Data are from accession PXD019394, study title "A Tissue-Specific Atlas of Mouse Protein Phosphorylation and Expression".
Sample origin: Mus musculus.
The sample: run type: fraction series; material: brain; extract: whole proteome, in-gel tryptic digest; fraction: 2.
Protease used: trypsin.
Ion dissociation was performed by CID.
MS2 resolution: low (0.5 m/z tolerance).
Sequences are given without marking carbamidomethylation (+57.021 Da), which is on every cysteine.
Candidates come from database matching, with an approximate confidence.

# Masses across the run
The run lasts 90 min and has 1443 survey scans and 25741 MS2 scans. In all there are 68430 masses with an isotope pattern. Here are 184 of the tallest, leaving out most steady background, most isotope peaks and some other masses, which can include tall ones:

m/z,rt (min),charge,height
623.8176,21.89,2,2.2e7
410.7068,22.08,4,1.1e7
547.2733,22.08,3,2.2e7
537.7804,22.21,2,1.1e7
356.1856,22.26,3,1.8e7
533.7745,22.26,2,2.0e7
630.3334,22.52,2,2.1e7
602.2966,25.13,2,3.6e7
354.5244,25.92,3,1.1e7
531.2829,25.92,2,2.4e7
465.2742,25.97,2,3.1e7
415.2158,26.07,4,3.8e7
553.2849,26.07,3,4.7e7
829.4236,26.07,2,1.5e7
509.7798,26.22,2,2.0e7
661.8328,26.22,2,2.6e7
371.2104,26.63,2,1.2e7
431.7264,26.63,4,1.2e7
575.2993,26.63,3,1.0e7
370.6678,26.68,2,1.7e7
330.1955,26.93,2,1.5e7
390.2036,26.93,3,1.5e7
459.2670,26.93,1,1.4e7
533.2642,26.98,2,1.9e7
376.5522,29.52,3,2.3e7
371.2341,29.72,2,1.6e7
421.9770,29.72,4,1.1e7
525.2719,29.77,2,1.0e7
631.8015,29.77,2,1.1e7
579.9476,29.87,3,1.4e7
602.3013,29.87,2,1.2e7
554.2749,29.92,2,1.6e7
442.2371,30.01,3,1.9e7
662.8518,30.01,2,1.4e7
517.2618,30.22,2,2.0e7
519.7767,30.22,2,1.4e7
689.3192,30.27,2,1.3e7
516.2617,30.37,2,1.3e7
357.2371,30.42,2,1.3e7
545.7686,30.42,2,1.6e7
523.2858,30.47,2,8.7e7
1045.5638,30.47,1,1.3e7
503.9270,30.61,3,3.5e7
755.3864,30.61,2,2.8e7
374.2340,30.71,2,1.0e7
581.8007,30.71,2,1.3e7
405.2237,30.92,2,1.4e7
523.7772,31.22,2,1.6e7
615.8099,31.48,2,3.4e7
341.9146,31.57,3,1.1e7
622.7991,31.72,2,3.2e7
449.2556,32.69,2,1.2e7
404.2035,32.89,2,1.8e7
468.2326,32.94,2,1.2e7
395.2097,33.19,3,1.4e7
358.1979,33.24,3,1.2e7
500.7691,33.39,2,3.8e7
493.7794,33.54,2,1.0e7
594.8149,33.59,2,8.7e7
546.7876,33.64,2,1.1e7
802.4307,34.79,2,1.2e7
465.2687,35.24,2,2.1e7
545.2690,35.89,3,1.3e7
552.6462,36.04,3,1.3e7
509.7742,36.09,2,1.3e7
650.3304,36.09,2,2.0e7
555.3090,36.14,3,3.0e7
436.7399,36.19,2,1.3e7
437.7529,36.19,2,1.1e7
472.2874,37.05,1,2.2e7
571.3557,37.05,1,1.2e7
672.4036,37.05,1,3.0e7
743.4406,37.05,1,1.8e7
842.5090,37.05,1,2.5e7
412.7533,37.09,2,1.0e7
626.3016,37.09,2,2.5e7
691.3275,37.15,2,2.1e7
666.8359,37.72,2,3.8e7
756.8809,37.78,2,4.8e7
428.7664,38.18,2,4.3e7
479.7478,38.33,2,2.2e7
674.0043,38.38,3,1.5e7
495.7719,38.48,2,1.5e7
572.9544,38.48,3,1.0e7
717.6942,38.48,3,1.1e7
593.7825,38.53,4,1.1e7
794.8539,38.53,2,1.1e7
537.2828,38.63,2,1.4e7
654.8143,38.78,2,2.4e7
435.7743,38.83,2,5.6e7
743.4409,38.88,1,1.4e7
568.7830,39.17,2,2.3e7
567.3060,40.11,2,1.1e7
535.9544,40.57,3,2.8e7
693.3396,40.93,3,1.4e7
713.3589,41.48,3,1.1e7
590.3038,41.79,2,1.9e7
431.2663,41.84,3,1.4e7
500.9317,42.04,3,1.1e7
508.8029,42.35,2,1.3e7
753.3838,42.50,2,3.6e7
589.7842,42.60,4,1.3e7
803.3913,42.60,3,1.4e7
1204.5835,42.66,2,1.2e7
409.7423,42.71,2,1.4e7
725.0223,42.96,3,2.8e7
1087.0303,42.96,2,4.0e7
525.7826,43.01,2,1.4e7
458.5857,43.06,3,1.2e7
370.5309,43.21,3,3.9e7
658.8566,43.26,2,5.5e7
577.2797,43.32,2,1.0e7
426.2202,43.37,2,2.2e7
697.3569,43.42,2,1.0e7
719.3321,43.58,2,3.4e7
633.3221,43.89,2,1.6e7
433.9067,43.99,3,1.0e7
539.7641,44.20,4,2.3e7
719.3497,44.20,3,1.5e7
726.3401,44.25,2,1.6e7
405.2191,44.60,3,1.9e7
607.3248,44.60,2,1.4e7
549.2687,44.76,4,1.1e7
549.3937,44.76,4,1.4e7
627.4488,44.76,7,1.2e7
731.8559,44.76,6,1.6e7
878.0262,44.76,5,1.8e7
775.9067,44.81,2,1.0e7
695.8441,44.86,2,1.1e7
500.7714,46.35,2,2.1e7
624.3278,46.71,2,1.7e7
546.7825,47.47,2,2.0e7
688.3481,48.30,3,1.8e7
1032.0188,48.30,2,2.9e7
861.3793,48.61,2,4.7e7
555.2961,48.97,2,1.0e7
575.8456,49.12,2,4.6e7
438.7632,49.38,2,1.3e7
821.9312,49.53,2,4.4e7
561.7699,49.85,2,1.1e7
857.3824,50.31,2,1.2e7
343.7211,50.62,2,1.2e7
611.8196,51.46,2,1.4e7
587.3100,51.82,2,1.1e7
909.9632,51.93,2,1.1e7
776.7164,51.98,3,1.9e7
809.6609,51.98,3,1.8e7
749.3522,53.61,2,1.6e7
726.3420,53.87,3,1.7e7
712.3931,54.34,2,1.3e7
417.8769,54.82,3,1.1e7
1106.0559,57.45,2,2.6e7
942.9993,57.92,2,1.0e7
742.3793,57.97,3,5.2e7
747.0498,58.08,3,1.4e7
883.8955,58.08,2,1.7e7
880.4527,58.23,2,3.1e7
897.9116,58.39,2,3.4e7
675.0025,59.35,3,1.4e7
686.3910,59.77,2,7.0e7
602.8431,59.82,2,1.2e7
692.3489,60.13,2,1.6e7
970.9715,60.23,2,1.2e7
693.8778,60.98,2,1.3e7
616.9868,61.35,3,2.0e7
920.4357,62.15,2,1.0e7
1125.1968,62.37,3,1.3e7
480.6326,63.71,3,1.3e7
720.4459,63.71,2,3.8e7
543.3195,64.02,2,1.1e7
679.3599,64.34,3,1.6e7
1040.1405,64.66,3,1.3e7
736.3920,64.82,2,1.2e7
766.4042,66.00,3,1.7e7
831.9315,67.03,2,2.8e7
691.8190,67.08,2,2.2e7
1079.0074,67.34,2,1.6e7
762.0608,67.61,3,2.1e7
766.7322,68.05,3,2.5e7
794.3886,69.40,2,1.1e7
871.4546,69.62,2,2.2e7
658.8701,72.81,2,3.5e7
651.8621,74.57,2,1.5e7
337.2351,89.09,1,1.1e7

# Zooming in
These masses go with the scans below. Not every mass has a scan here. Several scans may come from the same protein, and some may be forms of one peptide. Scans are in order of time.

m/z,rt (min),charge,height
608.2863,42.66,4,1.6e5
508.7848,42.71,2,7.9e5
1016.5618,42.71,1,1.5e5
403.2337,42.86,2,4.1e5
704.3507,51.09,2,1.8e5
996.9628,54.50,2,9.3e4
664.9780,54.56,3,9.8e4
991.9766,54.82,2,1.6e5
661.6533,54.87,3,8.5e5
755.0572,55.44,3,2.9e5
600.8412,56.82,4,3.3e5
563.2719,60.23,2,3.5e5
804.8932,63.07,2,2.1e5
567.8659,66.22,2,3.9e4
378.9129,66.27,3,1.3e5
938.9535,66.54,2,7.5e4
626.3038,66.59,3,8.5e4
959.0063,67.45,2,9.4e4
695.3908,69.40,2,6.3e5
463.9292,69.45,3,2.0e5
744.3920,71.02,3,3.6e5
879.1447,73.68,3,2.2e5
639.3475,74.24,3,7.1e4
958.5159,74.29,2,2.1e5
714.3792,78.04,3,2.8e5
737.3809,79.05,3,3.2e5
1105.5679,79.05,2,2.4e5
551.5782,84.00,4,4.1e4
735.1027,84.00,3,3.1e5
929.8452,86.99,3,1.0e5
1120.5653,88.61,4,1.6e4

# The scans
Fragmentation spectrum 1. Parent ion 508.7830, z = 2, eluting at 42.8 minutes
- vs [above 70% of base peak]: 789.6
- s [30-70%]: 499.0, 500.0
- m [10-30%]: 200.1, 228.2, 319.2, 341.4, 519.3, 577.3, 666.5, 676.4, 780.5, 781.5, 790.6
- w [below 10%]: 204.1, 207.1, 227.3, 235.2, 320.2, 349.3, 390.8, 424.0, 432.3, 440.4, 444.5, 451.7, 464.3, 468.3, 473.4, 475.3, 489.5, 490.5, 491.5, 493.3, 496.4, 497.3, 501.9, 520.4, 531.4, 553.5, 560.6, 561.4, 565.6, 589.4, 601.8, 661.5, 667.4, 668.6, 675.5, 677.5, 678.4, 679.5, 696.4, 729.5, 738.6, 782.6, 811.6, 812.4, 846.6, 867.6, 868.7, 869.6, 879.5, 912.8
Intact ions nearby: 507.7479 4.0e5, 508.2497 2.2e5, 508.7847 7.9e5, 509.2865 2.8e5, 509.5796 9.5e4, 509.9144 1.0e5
ID: NIIVLDSDK, confident
Ions assigned: 200.1 [a2] | 228.2 [b2] | 341.4 [b3] | 349.3 [y3] | 440.4 [b4] | 464.3 [y4] | 553.5 [b5] | 577.3 [y5] | 676.4 [y6] | 677.5 [y6 iso1] | 789.6 [y7] | 790.6 [y7 iso1]

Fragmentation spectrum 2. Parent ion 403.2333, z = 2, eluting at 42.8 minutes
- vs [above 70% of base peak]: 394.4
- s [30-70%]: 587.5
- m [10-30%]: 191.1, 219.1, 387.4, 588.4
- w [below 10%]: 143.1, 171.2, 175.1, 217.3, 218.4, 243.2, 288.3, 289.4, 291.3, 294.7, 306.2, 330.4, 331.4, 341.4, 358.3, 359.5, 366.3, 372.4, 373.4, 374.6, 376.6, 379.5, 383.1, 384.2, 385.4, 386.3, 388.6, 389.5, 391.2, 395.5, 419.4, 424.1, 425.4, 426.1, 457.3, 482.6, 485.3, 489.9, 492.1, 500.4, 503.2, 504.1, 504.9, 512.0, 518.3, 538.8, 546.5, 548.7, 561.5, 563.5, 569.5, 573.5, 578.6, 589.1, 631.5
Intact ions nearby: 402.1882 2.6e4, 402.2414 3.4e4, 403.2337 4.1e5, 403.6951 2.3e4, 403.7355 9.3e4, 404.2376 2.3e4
ID: SMSIVLR, confident
Ions assigned: 175.1 [y1] | 191.1 [a2] | 219.1 [b2] | 288.3 [y2] | 306.2 [b3] | 387.4 [y3] | 394.4 [precursor-H2O++] | 587.5 [y5] | 588.4 [y5 iso1]

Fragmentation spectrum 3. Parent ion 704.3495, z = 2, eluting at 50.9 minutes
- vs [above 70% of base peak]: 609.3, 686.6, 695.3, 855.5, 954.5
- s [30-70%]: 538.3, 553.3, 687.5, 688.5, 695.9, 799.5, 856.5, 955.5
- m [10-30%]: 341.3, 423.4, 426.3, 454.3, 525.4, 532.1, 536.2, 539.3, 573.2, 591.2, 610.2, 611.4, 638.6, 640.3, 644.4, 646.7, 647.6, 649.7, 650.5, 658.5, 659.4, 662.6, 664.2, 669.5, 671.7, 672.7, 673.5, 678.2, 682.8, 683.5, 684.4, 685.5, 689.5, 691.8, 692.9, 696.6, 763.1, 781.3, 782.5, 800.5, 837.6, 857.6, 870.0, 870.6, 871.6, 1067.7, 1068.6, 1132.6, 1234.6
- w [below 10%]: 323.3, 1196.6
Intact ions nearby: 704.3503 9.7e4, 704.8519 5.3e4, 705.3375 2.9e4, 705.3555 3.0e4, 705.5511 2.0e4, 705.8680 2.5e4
ID: NPEIVFVADM(ox)TR, confident
Ions assigned: 323.3 [b3-H2O] | 341.3 [b3] | 423.4 [y3] | 426.3 [a4] | 454.3 [b4] | 525.4 [a5] | 536.2 [b5-NH3] | 538.3 [y4] | 539.3 [y4 iso1] | 553.3 [b5] | 609.3 [y5] | 610.2 [y5 iso1] | 647.6 [y11++] | 695.3 [precursor-H2O++] | 782.5 [b7-NH3] | 799.5 [b7] | 800.5 [b7 iso1] | 855.5 [y7] | 856.5 [y7 iso1] | 870.6 [b8] | 954.5 [y8] | 955.5 [y8 iso1] | 1067.7 [y9] | 1132.6 [b10] | 1196.6 [y10]

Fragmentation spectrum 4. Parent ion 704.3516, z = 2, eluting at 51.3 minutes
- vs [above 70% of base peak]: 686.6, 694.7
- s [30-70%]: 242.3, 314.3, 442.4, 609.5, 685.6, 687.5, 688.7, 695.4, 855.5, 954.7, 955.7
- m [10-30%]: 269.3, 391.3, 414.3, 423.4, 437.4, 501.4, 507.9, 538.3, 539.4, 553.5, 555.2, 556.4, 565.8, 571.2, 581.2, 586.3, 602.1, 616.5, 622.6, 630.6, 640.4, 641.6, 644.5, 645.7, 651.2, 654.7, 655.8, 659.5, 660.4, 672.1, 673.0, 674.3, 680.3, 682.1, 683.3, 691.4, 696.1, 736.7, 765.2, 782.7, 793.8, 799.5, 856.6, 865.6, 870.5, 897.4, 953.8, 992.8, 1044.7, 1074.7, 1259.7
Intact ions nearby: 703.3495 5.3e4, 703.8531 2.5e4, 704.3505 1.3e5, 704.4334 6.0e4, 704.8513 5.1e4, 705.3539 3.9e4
Same precursor as scan 3 and at about the same time. Recurring here: that scan's b5, b7, b8, y3, y4, y5, y7 and y8.
ID: NPEIVFVADM(ox)TR, fairly confident
Ions assigned: 423.4 [y3] | 538.3 [y4] | 553.5 [b5] | 609.5 [y5] | 683.3 [b6-NH3] | 691.4 [y6-NH3] | 695.4 [precursor-H2O++] | 799.5 [b7] | 855.5 [y7] | 856.6 [y7 iso1] | 870.5 [b8] | 954.7 [y8] | 955.7 [y8 iso1]

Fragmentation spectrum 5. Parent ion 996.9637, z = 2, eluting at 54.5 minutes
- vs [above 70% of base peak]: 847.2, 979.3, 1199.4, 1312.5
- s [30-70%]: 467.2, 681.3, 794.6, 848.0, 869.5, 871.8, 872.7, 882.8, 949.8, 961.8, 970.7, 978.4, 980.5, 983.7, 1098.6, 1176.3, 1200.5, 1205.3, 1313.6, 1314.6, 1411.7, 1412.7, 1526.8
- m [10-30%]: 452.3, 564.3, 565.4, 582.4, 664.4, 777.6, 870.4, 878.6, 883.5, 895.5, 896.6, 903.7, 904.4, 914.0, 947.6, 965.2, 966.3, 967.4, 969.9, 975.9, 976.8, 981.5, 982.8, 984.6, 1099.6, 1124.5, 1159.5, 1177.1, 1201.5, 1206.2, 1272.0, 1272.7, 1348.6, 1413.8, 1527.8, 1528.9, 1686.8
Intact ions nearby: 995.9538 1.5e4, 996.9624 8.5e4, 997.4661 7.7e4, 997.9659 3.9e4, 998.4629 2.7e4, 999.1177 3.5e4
ID: NDAPALVITTQCEICCK, confident
Ions assigned: 452.3 [b5-NH3] | 467.2 [y3] | 564.3 [b6-H2O] | 565.4 [b6-NH3] | 582.4 [b6] | 664.4 [b7-NH3] | 681.3 [b7] | 794.6 [b8] | 847.2 [y14++] | 869.5 [y6] | 870.4 [y6 iso1] | 878.6 [b9-NH3] | 882.8 [y15++] | 895.5 [b9] | 896.6 [b9 iso1] | 1098.6 [y8] | 1099.6 [y8 iso1] | 1124.5 [b11] | 1199.4 [y9] | 1200.5 [y9 iso1] | 1312.5 [y10] | 1313.6 [y10 iso1] | 1411.7 [y11] | 1412.7 [y11 iso1] | 1526.8 [b14] | 1527.8 [b14 iso1] | 1686.8 [b15]

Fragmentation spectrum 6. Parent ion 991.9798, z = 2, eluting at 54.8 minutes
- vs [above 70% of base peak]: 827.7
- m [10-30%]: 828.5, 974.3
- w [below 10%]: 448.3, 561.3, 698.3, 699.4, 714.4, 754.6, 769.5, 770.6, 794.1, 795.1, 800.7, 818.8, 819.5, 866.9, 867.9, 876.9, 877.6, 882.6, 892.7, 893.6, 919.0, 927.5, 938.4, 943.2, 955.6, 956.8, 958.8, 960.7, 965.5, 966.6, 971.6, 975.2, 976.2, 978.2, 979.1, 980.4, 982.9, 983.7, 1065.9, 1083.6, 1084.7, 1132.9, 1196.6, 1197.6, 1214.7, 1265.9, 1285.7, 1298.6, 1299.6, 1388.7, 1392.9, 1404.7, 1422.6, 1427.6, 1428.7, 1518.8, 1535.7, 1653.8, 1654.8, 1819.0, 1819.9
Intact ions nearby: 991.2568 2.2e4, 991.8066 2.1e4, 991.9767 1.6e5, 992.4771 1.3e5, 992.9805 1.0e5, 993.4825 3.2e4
ID: ETVPEENTSNIAHLWDK, confident
Ions assigned: 448.3 [y3] | 561.3 [y4] | 698.3 [y5] | 699.4 [y5 iso1] | 714.4 [y12++] | 769.5 [y6] | 770.6 [y6 iso1] | 818.8 [y14-H2O++ or y14-NH3++] | 827.7 [y14++] | 876.9 [y15++] | 882.6 [y7] | 927.5 [y16++] | 982.9 [precursor-H2O++] | 1083.6 [y9] | 1084.7 [y9 iso1] | 1196.6 [b11-H2O] | 1214.7 [b11] | 1298.6 [y11] | 1299.6 [y11 iso1] | 1404.7 [b13-H2O] | 1422.6 [b13] | 1427.6 [y12] | 1428.7 [y12 iso1] | 1518.8 [b14-NH3] | 1535.7 [b14] | 1653.8 [y14] | 1654.8 [y14 iso1]

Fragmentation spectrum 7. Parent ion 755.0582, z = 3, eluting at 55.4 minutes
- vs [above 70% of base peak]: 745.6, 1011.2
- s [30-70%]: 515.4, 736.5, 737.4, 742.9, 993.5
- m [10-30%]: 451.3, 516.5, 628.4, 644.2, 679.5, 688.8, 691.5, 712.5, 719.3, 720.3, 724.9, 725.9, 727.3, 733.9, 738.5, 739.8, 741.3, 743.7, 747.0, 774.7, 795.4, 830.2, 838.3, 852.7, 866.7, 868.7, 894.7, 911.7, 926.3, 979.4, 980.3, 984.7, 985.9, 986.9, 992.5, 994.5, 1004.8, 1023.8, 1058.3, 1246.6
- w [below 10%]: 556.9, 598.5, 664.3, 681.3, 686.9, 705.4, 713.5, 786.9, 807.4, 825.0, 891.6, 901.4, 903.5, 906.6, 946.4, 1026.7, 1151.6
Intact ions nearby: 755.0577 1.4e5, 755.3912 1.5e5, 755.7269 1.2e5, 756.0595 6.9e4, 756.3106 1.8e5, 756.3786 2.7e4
ID: IEGLDSEM(ox)IM(ox)KPLVTEINAK, confident
Ions assigned: 736.5 [b13-H2O++] | 745.6 [b13++] | 774.7 [y7] | 868.7 [y15++] | 891.6 [b8] | 926.3 [y16++] | 984.7 [y9] | 1004.8 [b9] | 1011.2 [y18++] | 1023.8 [b18++] | 1151.6 [b10]

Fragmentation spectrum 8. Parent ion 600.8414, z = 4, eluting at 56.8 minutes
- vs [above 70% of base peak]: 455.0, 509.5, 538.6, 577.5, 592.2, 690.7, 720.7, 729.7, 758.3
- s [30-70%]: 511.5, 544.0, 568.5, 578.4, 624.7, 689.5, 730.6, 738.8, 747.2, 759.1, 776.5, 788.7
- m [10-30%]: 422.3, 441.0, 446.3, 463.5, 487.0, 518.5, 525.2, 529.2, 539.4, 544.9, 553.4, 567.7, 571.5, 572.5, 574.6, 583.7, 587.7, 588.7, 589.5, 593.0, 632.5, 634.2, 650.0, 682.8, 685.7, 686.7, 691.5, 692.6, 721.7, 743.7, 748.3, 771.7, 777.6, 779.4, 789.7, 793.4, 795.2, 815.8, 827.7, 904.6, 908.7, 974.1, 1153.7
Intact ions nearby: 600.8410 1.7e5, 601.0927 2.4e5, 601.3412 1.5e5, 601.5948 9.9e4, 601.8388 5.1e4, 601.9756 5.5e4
ID: KLNVSTQHILIPMHVNVELSK, confident
Ions assigned: 455.0 [b8++] | 463.5 [y8++] | 511.5 [b9++] | 538.6 [b14+++] | 577.5 [y10++] | 624.7 [b11++] | 634.2 [y11++] | 689.5 [y6] | 690.7 [y12++] | 720.7 [y19+++] | 738.8 [b13++] | 747.2 [y13++] | 758.3 [y20+++] | 788.7 [y7] | 789.7 [y7 iso1] | 815.8 [y14++] | 1153.7 [y10]

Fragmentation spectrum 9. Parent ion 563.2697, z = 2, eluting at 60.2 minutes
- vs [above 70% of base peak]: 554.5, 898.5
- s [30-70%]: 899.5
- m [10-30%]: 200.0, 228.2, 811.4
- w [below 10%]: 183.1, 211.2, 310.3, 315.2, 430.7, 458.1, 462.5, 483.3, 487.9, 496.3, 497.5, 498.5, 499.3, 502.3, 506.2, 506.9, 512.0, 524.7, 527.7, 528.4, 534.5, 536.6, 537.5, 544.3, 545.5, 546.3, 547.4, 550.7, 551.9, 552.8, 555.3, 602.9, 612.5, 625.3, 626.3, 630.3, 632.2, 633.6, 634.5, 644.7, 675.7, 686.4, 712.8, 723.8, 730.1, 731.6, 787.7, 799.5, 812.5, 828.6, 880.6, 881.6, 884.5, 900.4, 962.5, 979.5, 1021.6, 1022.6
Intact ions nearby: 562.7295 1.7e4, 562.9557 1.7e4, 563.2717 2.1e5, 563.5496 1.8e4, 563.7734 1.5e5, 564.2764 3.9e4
ID: NLSWEWYK, confident
Ions assigned: 200.0 [a2] | 228.2 [b2] | 310.3 [y2] | 315.2 [b3] | 483.3 [b4-H2O] | 496.3 [y3] | 554.5 [precursor-H2O++] | 625.3 [y4] | 630.3 [b5] | 811.4 [y5] | 812.5 [y5 iso1] | 898.5 [y6] | 899.5 [y6 iso1] | 979.5 [b7]

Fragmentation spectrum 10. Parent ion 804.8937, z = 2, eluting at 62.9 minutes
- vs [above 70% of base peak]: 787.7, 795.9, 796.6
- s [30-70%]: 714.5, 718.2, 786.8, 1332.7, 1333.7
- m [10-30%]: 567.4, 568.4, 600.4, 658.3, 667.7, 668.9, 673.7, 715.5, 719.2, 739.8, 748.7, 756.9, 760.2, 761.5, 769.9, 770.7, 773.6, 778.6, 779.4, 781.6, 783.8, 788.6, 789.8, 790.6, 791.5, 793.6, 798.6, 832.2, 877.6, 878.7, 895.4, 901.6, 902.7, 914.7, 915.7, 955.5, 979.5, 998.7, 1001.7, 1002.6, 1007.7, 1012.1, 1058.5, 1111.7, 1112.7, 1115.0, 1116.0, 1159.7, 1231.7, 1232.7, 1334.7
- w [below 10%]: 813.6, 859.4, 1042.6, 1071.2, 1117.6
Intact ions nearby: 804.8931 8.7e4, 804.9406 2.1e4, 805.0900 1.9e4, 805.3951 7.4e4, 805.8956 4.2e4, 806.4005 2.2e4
ID: IYTDDSTVFSFSVK, confident
Ions assigned: 567.4 [y5] | 568.4 [y5 iso1] | 714.5 [y6] | 715.5 [y6 iso1] | 795.9 [precursor-H2O++] | 813.6 [y7] | 895.4 [b8] | 914.7 [y8] | 1001.7 [y9] | 1042.6 [b9] | 1231.7 [y11] | 1232.7 [y11 iso1] | 1332.7 [y12]

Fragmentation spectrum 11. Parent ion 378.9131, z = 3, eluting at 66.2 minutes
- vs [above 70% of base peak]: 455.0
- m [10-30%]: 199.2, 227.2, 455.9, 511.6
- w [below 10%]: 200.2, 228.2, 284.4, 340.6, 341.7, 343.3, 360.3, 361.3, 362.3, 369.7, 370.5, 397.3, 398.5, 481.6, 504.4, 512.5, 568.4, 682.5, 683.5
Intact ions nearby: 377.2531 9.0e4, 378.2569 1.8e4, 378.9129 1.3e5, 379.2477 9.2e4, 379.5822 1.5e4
ID: LLLLDLGHLK, confident
Ions assigned: 199.2 [a2 or y3++] | 227.2 [b2] | 284.4 [y5++] | 397.3 [y3] | 398.5 [y7++] | 455.0 [y8++] | 511.6 [y9++] | 568.4 [b5] | 682.5 [y6] | 683.5 [y6 iso1]

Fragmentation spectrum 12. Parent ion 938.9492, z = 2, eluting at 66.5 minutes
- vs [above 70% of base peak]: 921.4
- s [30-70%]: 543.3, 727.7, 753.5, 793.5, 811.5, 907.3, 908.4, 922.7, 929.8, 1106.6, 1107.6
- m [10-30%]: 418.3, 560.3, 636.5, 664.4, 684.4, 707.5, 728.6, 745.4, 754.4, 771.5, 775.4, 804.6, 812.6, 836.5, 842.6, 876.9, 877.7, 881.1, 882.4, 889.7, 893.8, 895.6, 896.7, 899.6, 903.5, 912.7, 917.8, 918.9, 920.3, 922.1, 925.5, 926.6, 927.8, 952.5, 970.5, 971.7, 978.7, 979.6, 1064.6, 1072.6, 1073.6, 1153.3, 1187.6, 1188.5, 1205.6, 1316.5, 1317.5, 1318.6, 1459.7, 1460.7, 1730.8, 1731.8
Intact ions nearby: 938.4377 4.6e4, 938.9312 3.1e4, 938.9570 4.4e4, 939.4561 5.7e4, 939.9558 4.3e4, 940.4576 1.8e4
ID: DALAEATVQAAEM(ox)AADGVK, confident
Ions assigned: 418.3 [y4] | 543.3 [a6 or y6-NH3] | 560.3 [y6] | 707.5 [y7] | 753.5 [b8-H2O] | 754.4 [b8-H2O iso1] | 771.5 [b8] | 836.5 [y8] | 882.4 [b9-NH3] | 899.6 [b9] | 907.3 [y9] | 908.4 [y9 iso1] | 929.8 [precursor-H2O++] | 952.5 [b10-H2O] | 970.5 [b10] | 971.7 [b10 iso1] | 978.7 [y10] | 1106.6 [y11] | 1107.6 [y11 iso1] | 1187.6 [y12-H2O] | 1188.5 [y12-H2O iso1] | 1205.6 [y12] | 1459.7 [b15] | 1460.7 [b15 iso1] | 1730.8 [b18] | 1731.8 [b18 iso1]

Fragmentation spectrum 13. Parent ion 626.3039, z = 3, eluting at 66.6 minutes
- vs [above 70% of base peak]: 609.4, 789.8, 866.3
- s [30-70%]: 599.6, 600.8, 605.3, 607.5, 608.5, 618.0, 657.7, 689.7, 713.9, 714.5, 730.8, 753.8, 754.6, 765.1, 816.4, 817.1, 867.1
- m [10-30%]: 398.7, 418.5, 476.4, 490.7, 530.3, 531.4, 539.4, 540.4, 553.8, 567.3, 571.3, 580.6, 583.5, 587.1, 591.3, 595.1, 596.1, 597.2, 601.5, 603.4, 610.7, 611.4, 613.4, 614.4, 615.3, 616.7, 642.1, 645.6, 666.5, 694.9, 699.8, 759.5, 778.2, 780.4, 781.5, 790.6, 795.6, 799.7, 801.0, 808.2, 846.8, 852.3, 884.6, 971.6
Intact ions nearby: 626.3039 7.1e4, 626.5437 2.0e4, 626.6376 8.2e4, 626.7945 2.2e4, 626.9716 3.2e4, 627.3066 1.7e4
ID: DALAEATVQAAEM(ox)AADGVK, fairly confident
Ions assigned: 553.8 [y11++] | 571.3 [b6] | 603.4 [y12++] | 689.7 [y14++] | 694.9 [b14++] | 730.8 [b15++] | 753.8 [y15++] | 789.8 [y16++] | 816.4 [b17++] | 866.3 [b18++]

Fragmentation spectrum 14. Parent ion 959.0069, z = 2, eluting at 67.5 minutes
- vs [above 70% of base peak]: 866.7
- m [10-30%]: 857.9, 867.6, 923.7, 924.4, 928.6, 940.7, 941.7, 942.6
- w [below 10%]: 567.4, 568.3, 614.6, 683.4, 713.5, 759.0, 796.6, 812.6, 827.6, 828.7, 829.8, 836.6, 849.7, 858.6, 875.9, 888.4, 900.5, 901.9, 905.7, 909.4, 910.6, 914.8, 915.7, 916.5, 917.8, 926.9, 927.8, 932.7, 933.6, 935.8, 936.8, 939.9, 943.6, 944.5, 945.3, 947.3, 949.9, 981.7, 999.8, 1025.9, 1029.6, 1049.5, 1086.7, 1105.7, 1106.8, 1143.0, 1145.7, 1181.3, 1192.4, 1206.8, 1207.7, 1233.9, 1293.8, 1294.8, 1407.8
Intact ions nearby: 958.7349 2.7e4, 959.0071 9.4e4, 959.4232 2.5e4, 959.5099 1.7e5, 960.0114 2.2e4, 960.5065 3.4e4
ID: NAPNLNSTYN(deam)NVLQLIK, tentative; alternatively NAPNLNSTYNN(deam)VLQLIK, tentative
Ions assigned for the leading candidate: 614.6 [y5] | 683.4 [a7] | 713.5 [y6] | 812.6 [b8] | 827.6 [y7] | 828.7 [y7 iso1] | 866.7 [y15++] | 942.6 [y8] | 943.6 [y8 iso1] | 1105.7 [y9] | 1206.8 [y10] | 1207.7 [y10 iso1] | 1293.8 [y11] | 1294.8 [y11 iso1] | 1407.8 [y12]

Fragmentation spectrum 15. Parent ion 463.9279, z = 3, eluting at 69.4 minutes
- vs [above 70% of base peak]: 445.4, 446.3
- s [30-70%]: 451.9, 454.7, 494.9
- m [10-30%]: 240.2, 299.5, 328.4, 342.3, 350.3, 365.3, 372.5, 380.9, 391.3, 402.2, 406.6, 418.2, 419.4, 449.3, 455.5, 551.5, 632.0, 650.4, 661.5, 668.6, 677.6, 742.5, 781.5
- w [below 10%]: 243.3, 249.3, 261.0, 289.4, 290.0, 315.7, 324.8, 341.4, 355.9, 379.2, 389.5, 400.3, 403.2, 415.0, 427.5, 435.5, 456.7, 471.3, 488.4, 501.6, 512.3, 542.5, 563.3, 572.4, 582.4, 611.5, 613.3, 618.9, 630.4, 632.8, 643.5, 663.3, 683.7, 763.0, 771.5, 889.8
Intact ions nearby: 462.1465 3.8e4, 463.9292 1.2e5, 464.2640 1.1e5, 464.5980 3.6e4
ID: VFESVVVEVLNR, confident
Ions assigned: 289.4 [y2] | 365.3 [y6++] | 380.9 [b7++] | 402.2 [y3] | 403.2 [y3 iso1] | 415.0 [y7++] | 445.4 [b8++] | 494.9 [b9++] | 542.5 [b10-H2O++] | 551.5 [b10++] | 572.4 [y10++] | 613.3 [y5-NH3] | 630.4 [y5] | 661.5 [b6]

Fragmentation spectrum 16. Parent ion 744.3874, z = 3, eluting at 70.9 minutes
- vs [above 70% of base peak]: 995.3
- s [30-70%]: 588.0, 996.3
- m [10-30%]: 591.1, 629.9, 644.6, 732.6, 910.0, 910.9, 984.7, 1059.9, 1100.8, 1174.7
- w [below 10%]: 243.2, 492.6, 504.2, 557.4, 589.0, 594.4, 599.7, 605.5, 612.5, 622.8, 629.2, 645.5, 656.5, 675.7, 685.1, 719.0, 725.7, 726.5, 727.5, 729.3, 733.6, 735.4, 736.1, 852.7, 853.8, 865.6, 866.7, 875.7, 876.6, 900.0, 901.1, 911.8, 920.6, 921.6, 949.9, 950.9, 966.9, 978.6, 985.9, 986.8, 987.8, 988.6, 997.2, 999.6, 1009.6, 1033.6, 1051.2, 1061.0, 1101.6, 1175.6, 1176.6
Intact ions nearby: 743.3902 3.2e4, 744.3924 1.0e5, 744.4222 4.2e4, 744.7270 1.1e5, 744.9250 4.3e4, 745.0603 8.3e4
Relative to scan 7, this peptide measures about 32.01 Da lighter. Shared peaks include that scan's y9. Moved by the same mass, divided by the ion's charge: scan 7's y15++ to 852.7, y16++ to 910.0, y18++ to 995.3.
ID: IEGLDSEMIMKPLVTEINAK, fairly confident
Ions assigned: 243.2 [b2] | 735.4 [y13-H2O++] | 852.7 [y15++] | 910.0 [y16++] | 984.7 [y9] | 988.6 [b9] | 995.3 [y18++] | 1059.9 [y19++]

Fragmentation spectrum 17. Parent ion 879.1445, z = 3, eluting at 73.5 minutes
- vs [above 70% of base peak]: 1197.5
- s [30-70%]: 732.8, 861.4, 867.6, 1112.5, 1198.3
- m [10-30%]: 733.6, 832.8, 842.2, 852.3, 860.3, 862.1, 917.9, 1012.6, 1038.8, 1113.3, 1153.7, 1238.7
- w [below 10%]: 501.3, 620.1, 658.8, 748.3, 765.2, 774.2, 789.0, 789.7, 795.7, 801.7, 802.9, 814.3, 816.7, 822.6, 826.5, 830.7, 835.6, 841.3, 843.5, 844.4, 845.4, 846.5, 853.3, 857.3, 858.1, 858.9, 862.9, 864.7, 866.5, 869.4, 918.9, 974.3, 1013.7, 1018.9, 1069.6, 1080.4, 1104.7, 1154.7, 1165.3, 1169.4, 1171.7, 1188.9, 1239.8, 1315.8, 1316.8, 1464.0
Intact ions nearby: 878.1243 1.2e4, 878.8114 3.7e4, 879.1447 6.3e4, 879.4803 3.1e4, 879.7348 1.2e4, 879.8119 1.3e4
ID: LQGIM(ox)ELLGSIPKPEPVTDVSAPAR as its M+1 isotope, confident
Ions assigned: 501.3 [y5] | 620.1 [y12++] | 732.8 [y14++] | 789.0 [y15++] | 832.8 [y16++] | 861.4 [y17++] | 917.9 [y18++] | 974.3 [y19++] | 1012.6 [y10] | 1013.7 [y10 iso1] | 1038.8 [y20++] | 1112.5 [y21++] | 1153.7 [b11-H2O] | 1171.7 [b11] | 1197.5 [y23++] | 1238.7 [y12] | 1239.8 [y12 iso1] | 1464.0 [y14]

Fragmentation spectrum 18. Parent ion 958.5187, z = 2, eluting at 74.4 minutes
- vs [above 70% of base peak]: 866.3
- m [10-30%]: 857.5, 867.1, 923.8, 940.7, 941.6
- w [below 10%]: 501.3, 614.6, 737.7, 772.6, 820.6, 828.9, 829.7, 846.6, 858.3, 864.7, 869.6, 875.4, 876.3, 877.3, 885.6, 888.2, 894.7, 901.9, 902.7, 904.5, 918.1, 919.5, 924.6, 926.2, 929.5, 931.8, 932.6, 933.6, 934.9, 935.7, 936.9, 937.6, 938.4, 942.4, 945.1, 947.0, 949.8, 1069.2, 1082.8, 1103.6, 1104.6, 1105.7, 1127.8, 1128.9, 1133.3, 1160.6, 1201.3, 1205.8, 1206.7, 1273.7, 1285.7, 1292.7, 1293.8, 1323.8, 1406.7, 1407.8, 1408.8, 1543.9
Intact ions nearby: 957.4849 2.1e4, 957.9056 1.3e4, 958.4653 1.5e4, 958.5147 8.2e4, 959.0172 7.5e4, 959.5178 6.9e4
ID: NAPNLNSTYNNVLQLIK, confident
Ions assigned: 501.3 [y4] | 614.6 [y5] | 866.3 [y15++] | 901.9 [y16++] | 941.6 [y8] | 1104.6 [y9] | 1105.7 [y9 iso1] | 1205.8 [y10] | 1206.7 [y10 iso1] | 1285.7 [b12-NH3] | 1292.7 [y11] | 1293.8 [y11 iso1] | 1406.7 [y12] | 1407.8 [y12 iso1]

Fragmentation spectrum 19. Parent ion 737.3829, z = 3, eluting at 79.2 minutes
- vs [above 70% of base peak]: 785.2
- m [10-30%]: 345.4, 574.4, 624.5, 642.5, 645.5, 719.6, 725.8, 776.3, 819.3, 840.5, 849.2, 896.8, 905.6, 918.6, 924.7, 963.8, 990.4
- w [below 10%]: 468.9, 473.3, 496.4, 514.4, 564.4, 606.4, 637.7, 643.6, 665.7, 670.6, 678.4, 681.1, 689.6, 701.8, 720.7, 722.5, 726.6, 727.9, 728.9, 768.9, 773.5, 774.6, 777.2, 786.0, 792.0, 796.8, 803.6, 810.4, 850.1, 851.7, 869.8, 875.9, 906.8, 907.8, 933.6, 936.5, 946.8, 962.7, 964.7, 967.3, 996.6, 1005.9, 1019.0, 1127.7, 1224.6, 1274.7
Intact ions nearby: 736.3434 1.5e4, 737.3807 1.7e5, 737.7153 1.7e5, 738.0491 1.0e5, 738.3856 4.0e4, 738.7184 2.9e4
ID: VTTVLQPCDLFYQATQLGR, confident
Ions assigned: 345.4 [y3] | 468.9 [y8++] | 496.4 [b5-H2O] | 514.4 [b5] | 564.4 [b10++] | 574.4 [y5] | 624.5 [b6-H2O] | 642.5 [b6] | 643.6 [b6 iso1] | 645.5 [y6] | 719.6 [b12++] | 722.5 [b7-NH3] | 773.5 [y7] | 785.2 [y13++] | 819.3 [b14++] | 849.2 [y14++] | 869.8 [b15++] | 905.6 [y15++] | 918.6 [y8-H2O] | 924.7 [b16-H2O++] | 933.6 [b16++] | 936.5 [y8] | 990.4 [b17++] | 1127.7 [b10] | 1274.7 [b11]

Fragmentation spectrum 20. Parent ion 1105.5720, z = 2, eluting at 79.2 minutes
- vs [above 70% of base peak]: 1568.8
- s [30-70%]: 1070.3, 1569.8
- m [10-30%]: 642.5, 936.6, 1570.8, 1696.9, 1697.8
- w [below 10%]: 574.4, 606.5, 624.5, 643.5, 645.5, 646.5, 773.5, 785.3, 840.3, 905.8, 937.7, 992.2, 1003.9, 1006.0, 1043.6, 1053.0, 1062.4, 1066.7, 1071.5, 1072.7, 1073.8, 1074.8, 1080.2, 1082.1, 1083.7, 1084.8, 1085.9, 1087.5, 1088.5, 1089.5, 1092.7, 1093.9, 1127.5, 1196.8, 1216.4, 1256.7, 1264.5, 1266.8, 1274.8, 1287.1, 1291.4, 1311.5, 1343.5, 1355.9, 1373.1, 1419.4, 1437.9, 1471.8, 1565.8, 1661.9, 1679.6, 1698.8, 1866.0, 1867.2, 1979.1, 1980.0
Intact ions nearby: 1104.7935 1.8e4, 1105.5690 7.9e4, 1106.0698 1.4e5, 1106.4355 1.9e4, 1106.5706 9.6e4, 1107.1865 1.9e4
The same neutral mass as scan 19, in a different charge state and at about the same time. The peaks in common include scan 19's b6, b11, y5, y6, y7 and y8.
ID: VTTVLQPCDLFYQATQLGR, confident
Ions assigned: 574.4 [y5] | 624.5 [b6-H2O] | 642.5 [b6] | 643.5 [b6 iso1] | 645.5 [y6] | 646.5 [y6 iso1] | 773.5 [y7] | 936.6 [y8] | 937.7 [y8 iso1] | 1066.7 [y9-NH3] | 1083.7 [y9] | 1084.8 [y9 iso1] | 1196.8 [y10] | 1256.7 [b11-H2O] | 1274.8 [b11] | 1437.9 [b12] | 1471.8 [y12] | 1565.8 [b13] | 1568.8 [y13] | 1569.8 [y13 iso1] | 1696.9 [y14] | 1697.8 [y14 iso1] | 1866.0 [b16] | 1979.1 [b17] | 1980.0 [b17 iso1]

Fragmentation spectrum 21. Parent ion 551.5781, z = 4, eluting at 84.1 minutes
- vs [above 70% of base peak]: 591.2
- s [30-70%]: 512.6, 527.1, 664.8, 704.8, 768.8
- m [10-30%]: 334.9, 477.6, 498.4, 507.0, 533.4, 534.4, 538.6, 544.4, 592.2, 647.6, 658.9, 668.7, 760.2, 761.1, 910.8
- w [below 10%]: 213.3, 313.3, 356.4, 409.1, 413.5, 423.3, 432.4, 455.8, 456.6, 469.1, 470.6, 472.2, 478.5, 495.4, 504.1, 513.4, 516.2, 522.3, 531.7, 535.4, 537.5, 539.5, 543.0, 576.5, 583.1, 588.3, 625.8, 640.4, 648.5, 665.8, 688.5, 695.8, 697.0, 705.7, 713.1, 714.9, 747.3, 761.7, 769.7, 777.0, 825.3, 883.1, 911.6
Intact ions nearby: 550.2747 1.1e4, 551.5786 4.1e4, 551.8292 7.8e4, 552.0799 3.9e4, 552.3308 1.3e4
ID: LVTQIIQNLQVQISSIHIR, confident
Ions assigned: 477.6 [y8++] | 512.6 [b9++] | 527.1 [y9++] | 537.5 [b5-H2O] | 538.6 [y4] | 539.5 [y4 iso1] | 576.5 [b10++] | 588.3 [y15+++] | 591.2 [y10++] | 647.6 [y11++] | 664.8 [y17+++] | 668.7 [b6] | 704.8 [y12++] | 768.8 [y13++] | 910.8 [b8] | 911.6 [b8 iso1]

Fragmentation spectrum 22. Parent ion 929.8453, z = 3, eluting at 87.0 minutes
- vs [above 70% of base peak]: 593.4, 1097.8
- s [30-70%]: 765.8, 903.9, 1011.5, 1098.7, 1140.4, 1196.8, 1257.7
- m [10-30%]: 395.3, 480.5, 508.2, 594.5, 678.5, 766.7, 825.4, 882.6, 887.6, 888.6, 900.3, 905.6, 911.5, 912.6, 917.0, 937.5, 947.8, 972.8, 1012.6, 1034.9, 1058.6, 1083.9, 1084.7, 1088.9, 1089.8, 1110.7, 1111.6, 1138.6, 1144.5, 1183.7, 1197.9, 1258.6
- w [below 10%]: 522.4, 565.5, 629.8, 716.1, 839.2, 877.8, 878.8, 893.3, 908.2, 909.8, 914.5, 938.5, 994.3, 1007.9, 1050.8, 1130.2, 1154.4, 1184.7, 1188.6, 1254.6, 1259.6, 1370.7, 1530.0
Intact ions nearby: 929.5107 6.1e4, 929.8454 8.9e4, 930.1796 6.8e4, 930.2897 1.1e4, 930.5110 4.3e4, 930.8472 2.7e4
ID: APVVLIPQSPVSQNVFVADFGLITM(ox)K as its M+1 isotope, fairly confident
Ions assigned: 395.3 [y3] | 480.5 [b5] | 508.2 [y4] | 565.5 [a6] | 593.4 [b6] | 594.5 [b6 iso1] | 629.8 [y11++] | 678.5 [y6] | 716.1 [b14++] | 765.8 [b15++] | 825.4 [y7] | 839.2 [b16++] | 887.6 [b9-H2O] | 888.6 [b17++ or b9-NH3] | 893.3 [y16++] | 905.6 [b9] | 972.8 [b19-H2O++] | 1011.5 [y9] | 1012.6 [y9 iso1] | 1083.9 [b21++] | 1084.7 [b11-NH3] | 1097.8 [y20++] | 1110.7 [y10] | 1111.6 [y10 iso1] | 1140.4 [b22++] | 1154.4 [y21++] | 1188.6 [b12] | 1196.8 [b23++] | 1257.7 [y11] | 1258.6 [y11 iso1] | 1530.0 [b15]

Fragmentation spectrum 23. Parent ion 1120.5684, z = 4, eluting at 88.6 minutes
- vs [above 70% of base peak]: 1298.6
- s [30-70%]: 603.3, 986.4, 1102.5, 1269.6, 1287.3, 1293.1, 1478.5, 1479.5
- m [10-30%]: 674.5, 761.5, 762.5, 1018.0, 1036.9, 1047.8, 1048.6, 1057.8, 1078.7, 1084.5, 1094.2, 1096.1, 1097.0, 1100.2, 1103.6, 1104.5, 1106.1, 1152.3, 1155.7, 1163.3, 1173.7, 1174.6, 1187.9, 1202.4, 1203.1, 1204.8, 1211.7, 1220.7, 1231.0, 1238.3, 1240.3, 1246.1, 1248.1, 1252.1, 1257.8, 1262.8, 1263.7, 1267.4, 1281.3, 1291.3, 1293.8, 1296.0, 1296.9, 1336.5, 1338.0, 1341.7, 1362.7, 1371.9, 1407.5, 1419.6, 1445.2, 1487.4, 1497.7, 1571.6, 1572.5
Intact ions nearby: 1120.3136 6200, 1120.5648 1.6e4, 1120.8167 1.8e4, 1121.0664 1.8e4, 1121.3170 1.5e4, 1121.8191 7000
ID: AQLKPMEFILSQEDLTTVFQTLHGNIWYGQDLSAPSSANK as its M+1 isotope, leaning
Ions assigned: 603.3 [y6] | 674.5 [y7] | 761.5 [y8] | 1102.5 [b28+++] | 1174.6 [y12] | 1202.4 [b21-H2O++ or b31+++] | 1267.4 [y23++] | 1293.1 [b34+++] | 1336.5 [b23++] | 1478.5 [b26++] | 1571.6 [b27++]

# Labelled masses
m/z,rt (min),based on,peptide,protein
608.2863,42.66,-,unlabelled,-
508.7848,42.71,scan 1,NIIVLDSDK,Vps13a
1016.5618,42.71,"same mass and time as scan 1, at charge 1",NIIVLDSDK,Vps13a
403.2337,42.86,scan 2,SMSIVLR,Vps13a
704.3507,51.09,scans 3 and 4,NPEIVFVADM(ox)TR,Vps13a
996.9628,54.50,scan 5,NDAPALVITTQCEICCK,Vps13a
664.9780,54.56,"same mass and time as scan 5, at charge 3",NDAPALVITTQCEICCK,Vps13a
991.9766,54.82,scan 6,ETVPEENTSNIAHLWDK,Vps13a
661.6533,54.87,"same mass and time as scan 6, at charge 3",ETVPEENTSNIAHLWDK,Vps13a
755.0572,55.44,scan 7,IEGLDSEM(ox)IM(ox)KPLVTEINAK,Vps13a
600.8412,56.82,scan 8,KLNVSTQHILIPMHVNVELSK,Vps13a
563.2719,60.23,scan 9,NLSWEWYK,Vps13a
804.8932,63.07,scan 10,IYTDDSTVFSFSVK,Vps13a
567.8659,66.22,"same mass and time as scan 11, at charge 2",LLLLDLGHLK,Vps13a
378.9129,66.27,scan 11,LLLLDLGHLK,Vps13a
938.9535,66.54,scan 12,DALAEATVQAAEM(ox)AADGVK,Vps13a
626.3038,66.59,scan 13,DALAEATVQAAEM(ox)AADGVK,Vps13a
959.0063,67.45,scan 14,NAPNLNSTYN(deam)NVLQLIK (site uncertain),Vps13a
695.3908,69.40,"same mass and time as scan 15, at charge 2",VFESVVVEVLNR,Vps13a
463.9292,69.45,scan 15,VFESVVVEVLNR,Vps13a
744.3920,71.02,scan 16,IEGLDSEMIMKPLVTEINAK,Vps13a
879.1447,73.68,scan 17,LQGIM(ox)ELLGSIPKPEPVTDVSAPAR as its M+1 isotope,Vps13a
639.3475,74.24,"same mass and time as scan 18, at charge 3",NAPNLNSTYNNVLQLIK,Vps13a
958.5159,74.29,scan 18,NAPNLNSTYNNVLQLIK,Vps13a
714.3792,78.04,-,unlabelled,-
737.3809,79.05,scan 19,VTTVLQPCDLFYQATQLGR,Vps13a
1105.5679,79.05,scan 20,VTTVLQPCDLFYQATQLGR,Vps13a
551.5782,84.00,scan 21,LVTQIIQNLQVQISSIHIR,Vps13a
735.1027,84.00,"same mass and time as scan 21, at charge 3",LVTQIIQNLQVQISSIHIR,Vps13a
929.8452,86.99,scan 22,APVVLIPQSPVSQNVFVADFGLITM(ox)K as its M+1 isotope,Vps13a
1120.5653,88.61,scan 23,AQLKPMEFILSQEDLTTVFQTLHGNIWYGQDLSAPSSANK as its M+1 isotope (uncertain),"Vps13a, if the peptide is right"

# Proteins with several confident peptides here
- Scans 1, 2, 3, 4, 5, 6, 7, 8, 9, 10, 11, 12, 13, 14, 15, 16, 17, 18, 19, 20, 21 and 22: 17 peptides of Intermembrane lipid transfer protein VPS13A (Vps13a, Q5H8C4). These scans cover residues 2-13, 143-161, 495-501, 668-677, 730-750, 780-804, 968-984, 1073-1092, 1095-1103, 1176-1194, 1211-1236, 1294-1301, 1435-1448, 1553-1581, 1612-1630 and 1666-1682 of its 3166 residues. Scan 23 may belong here too.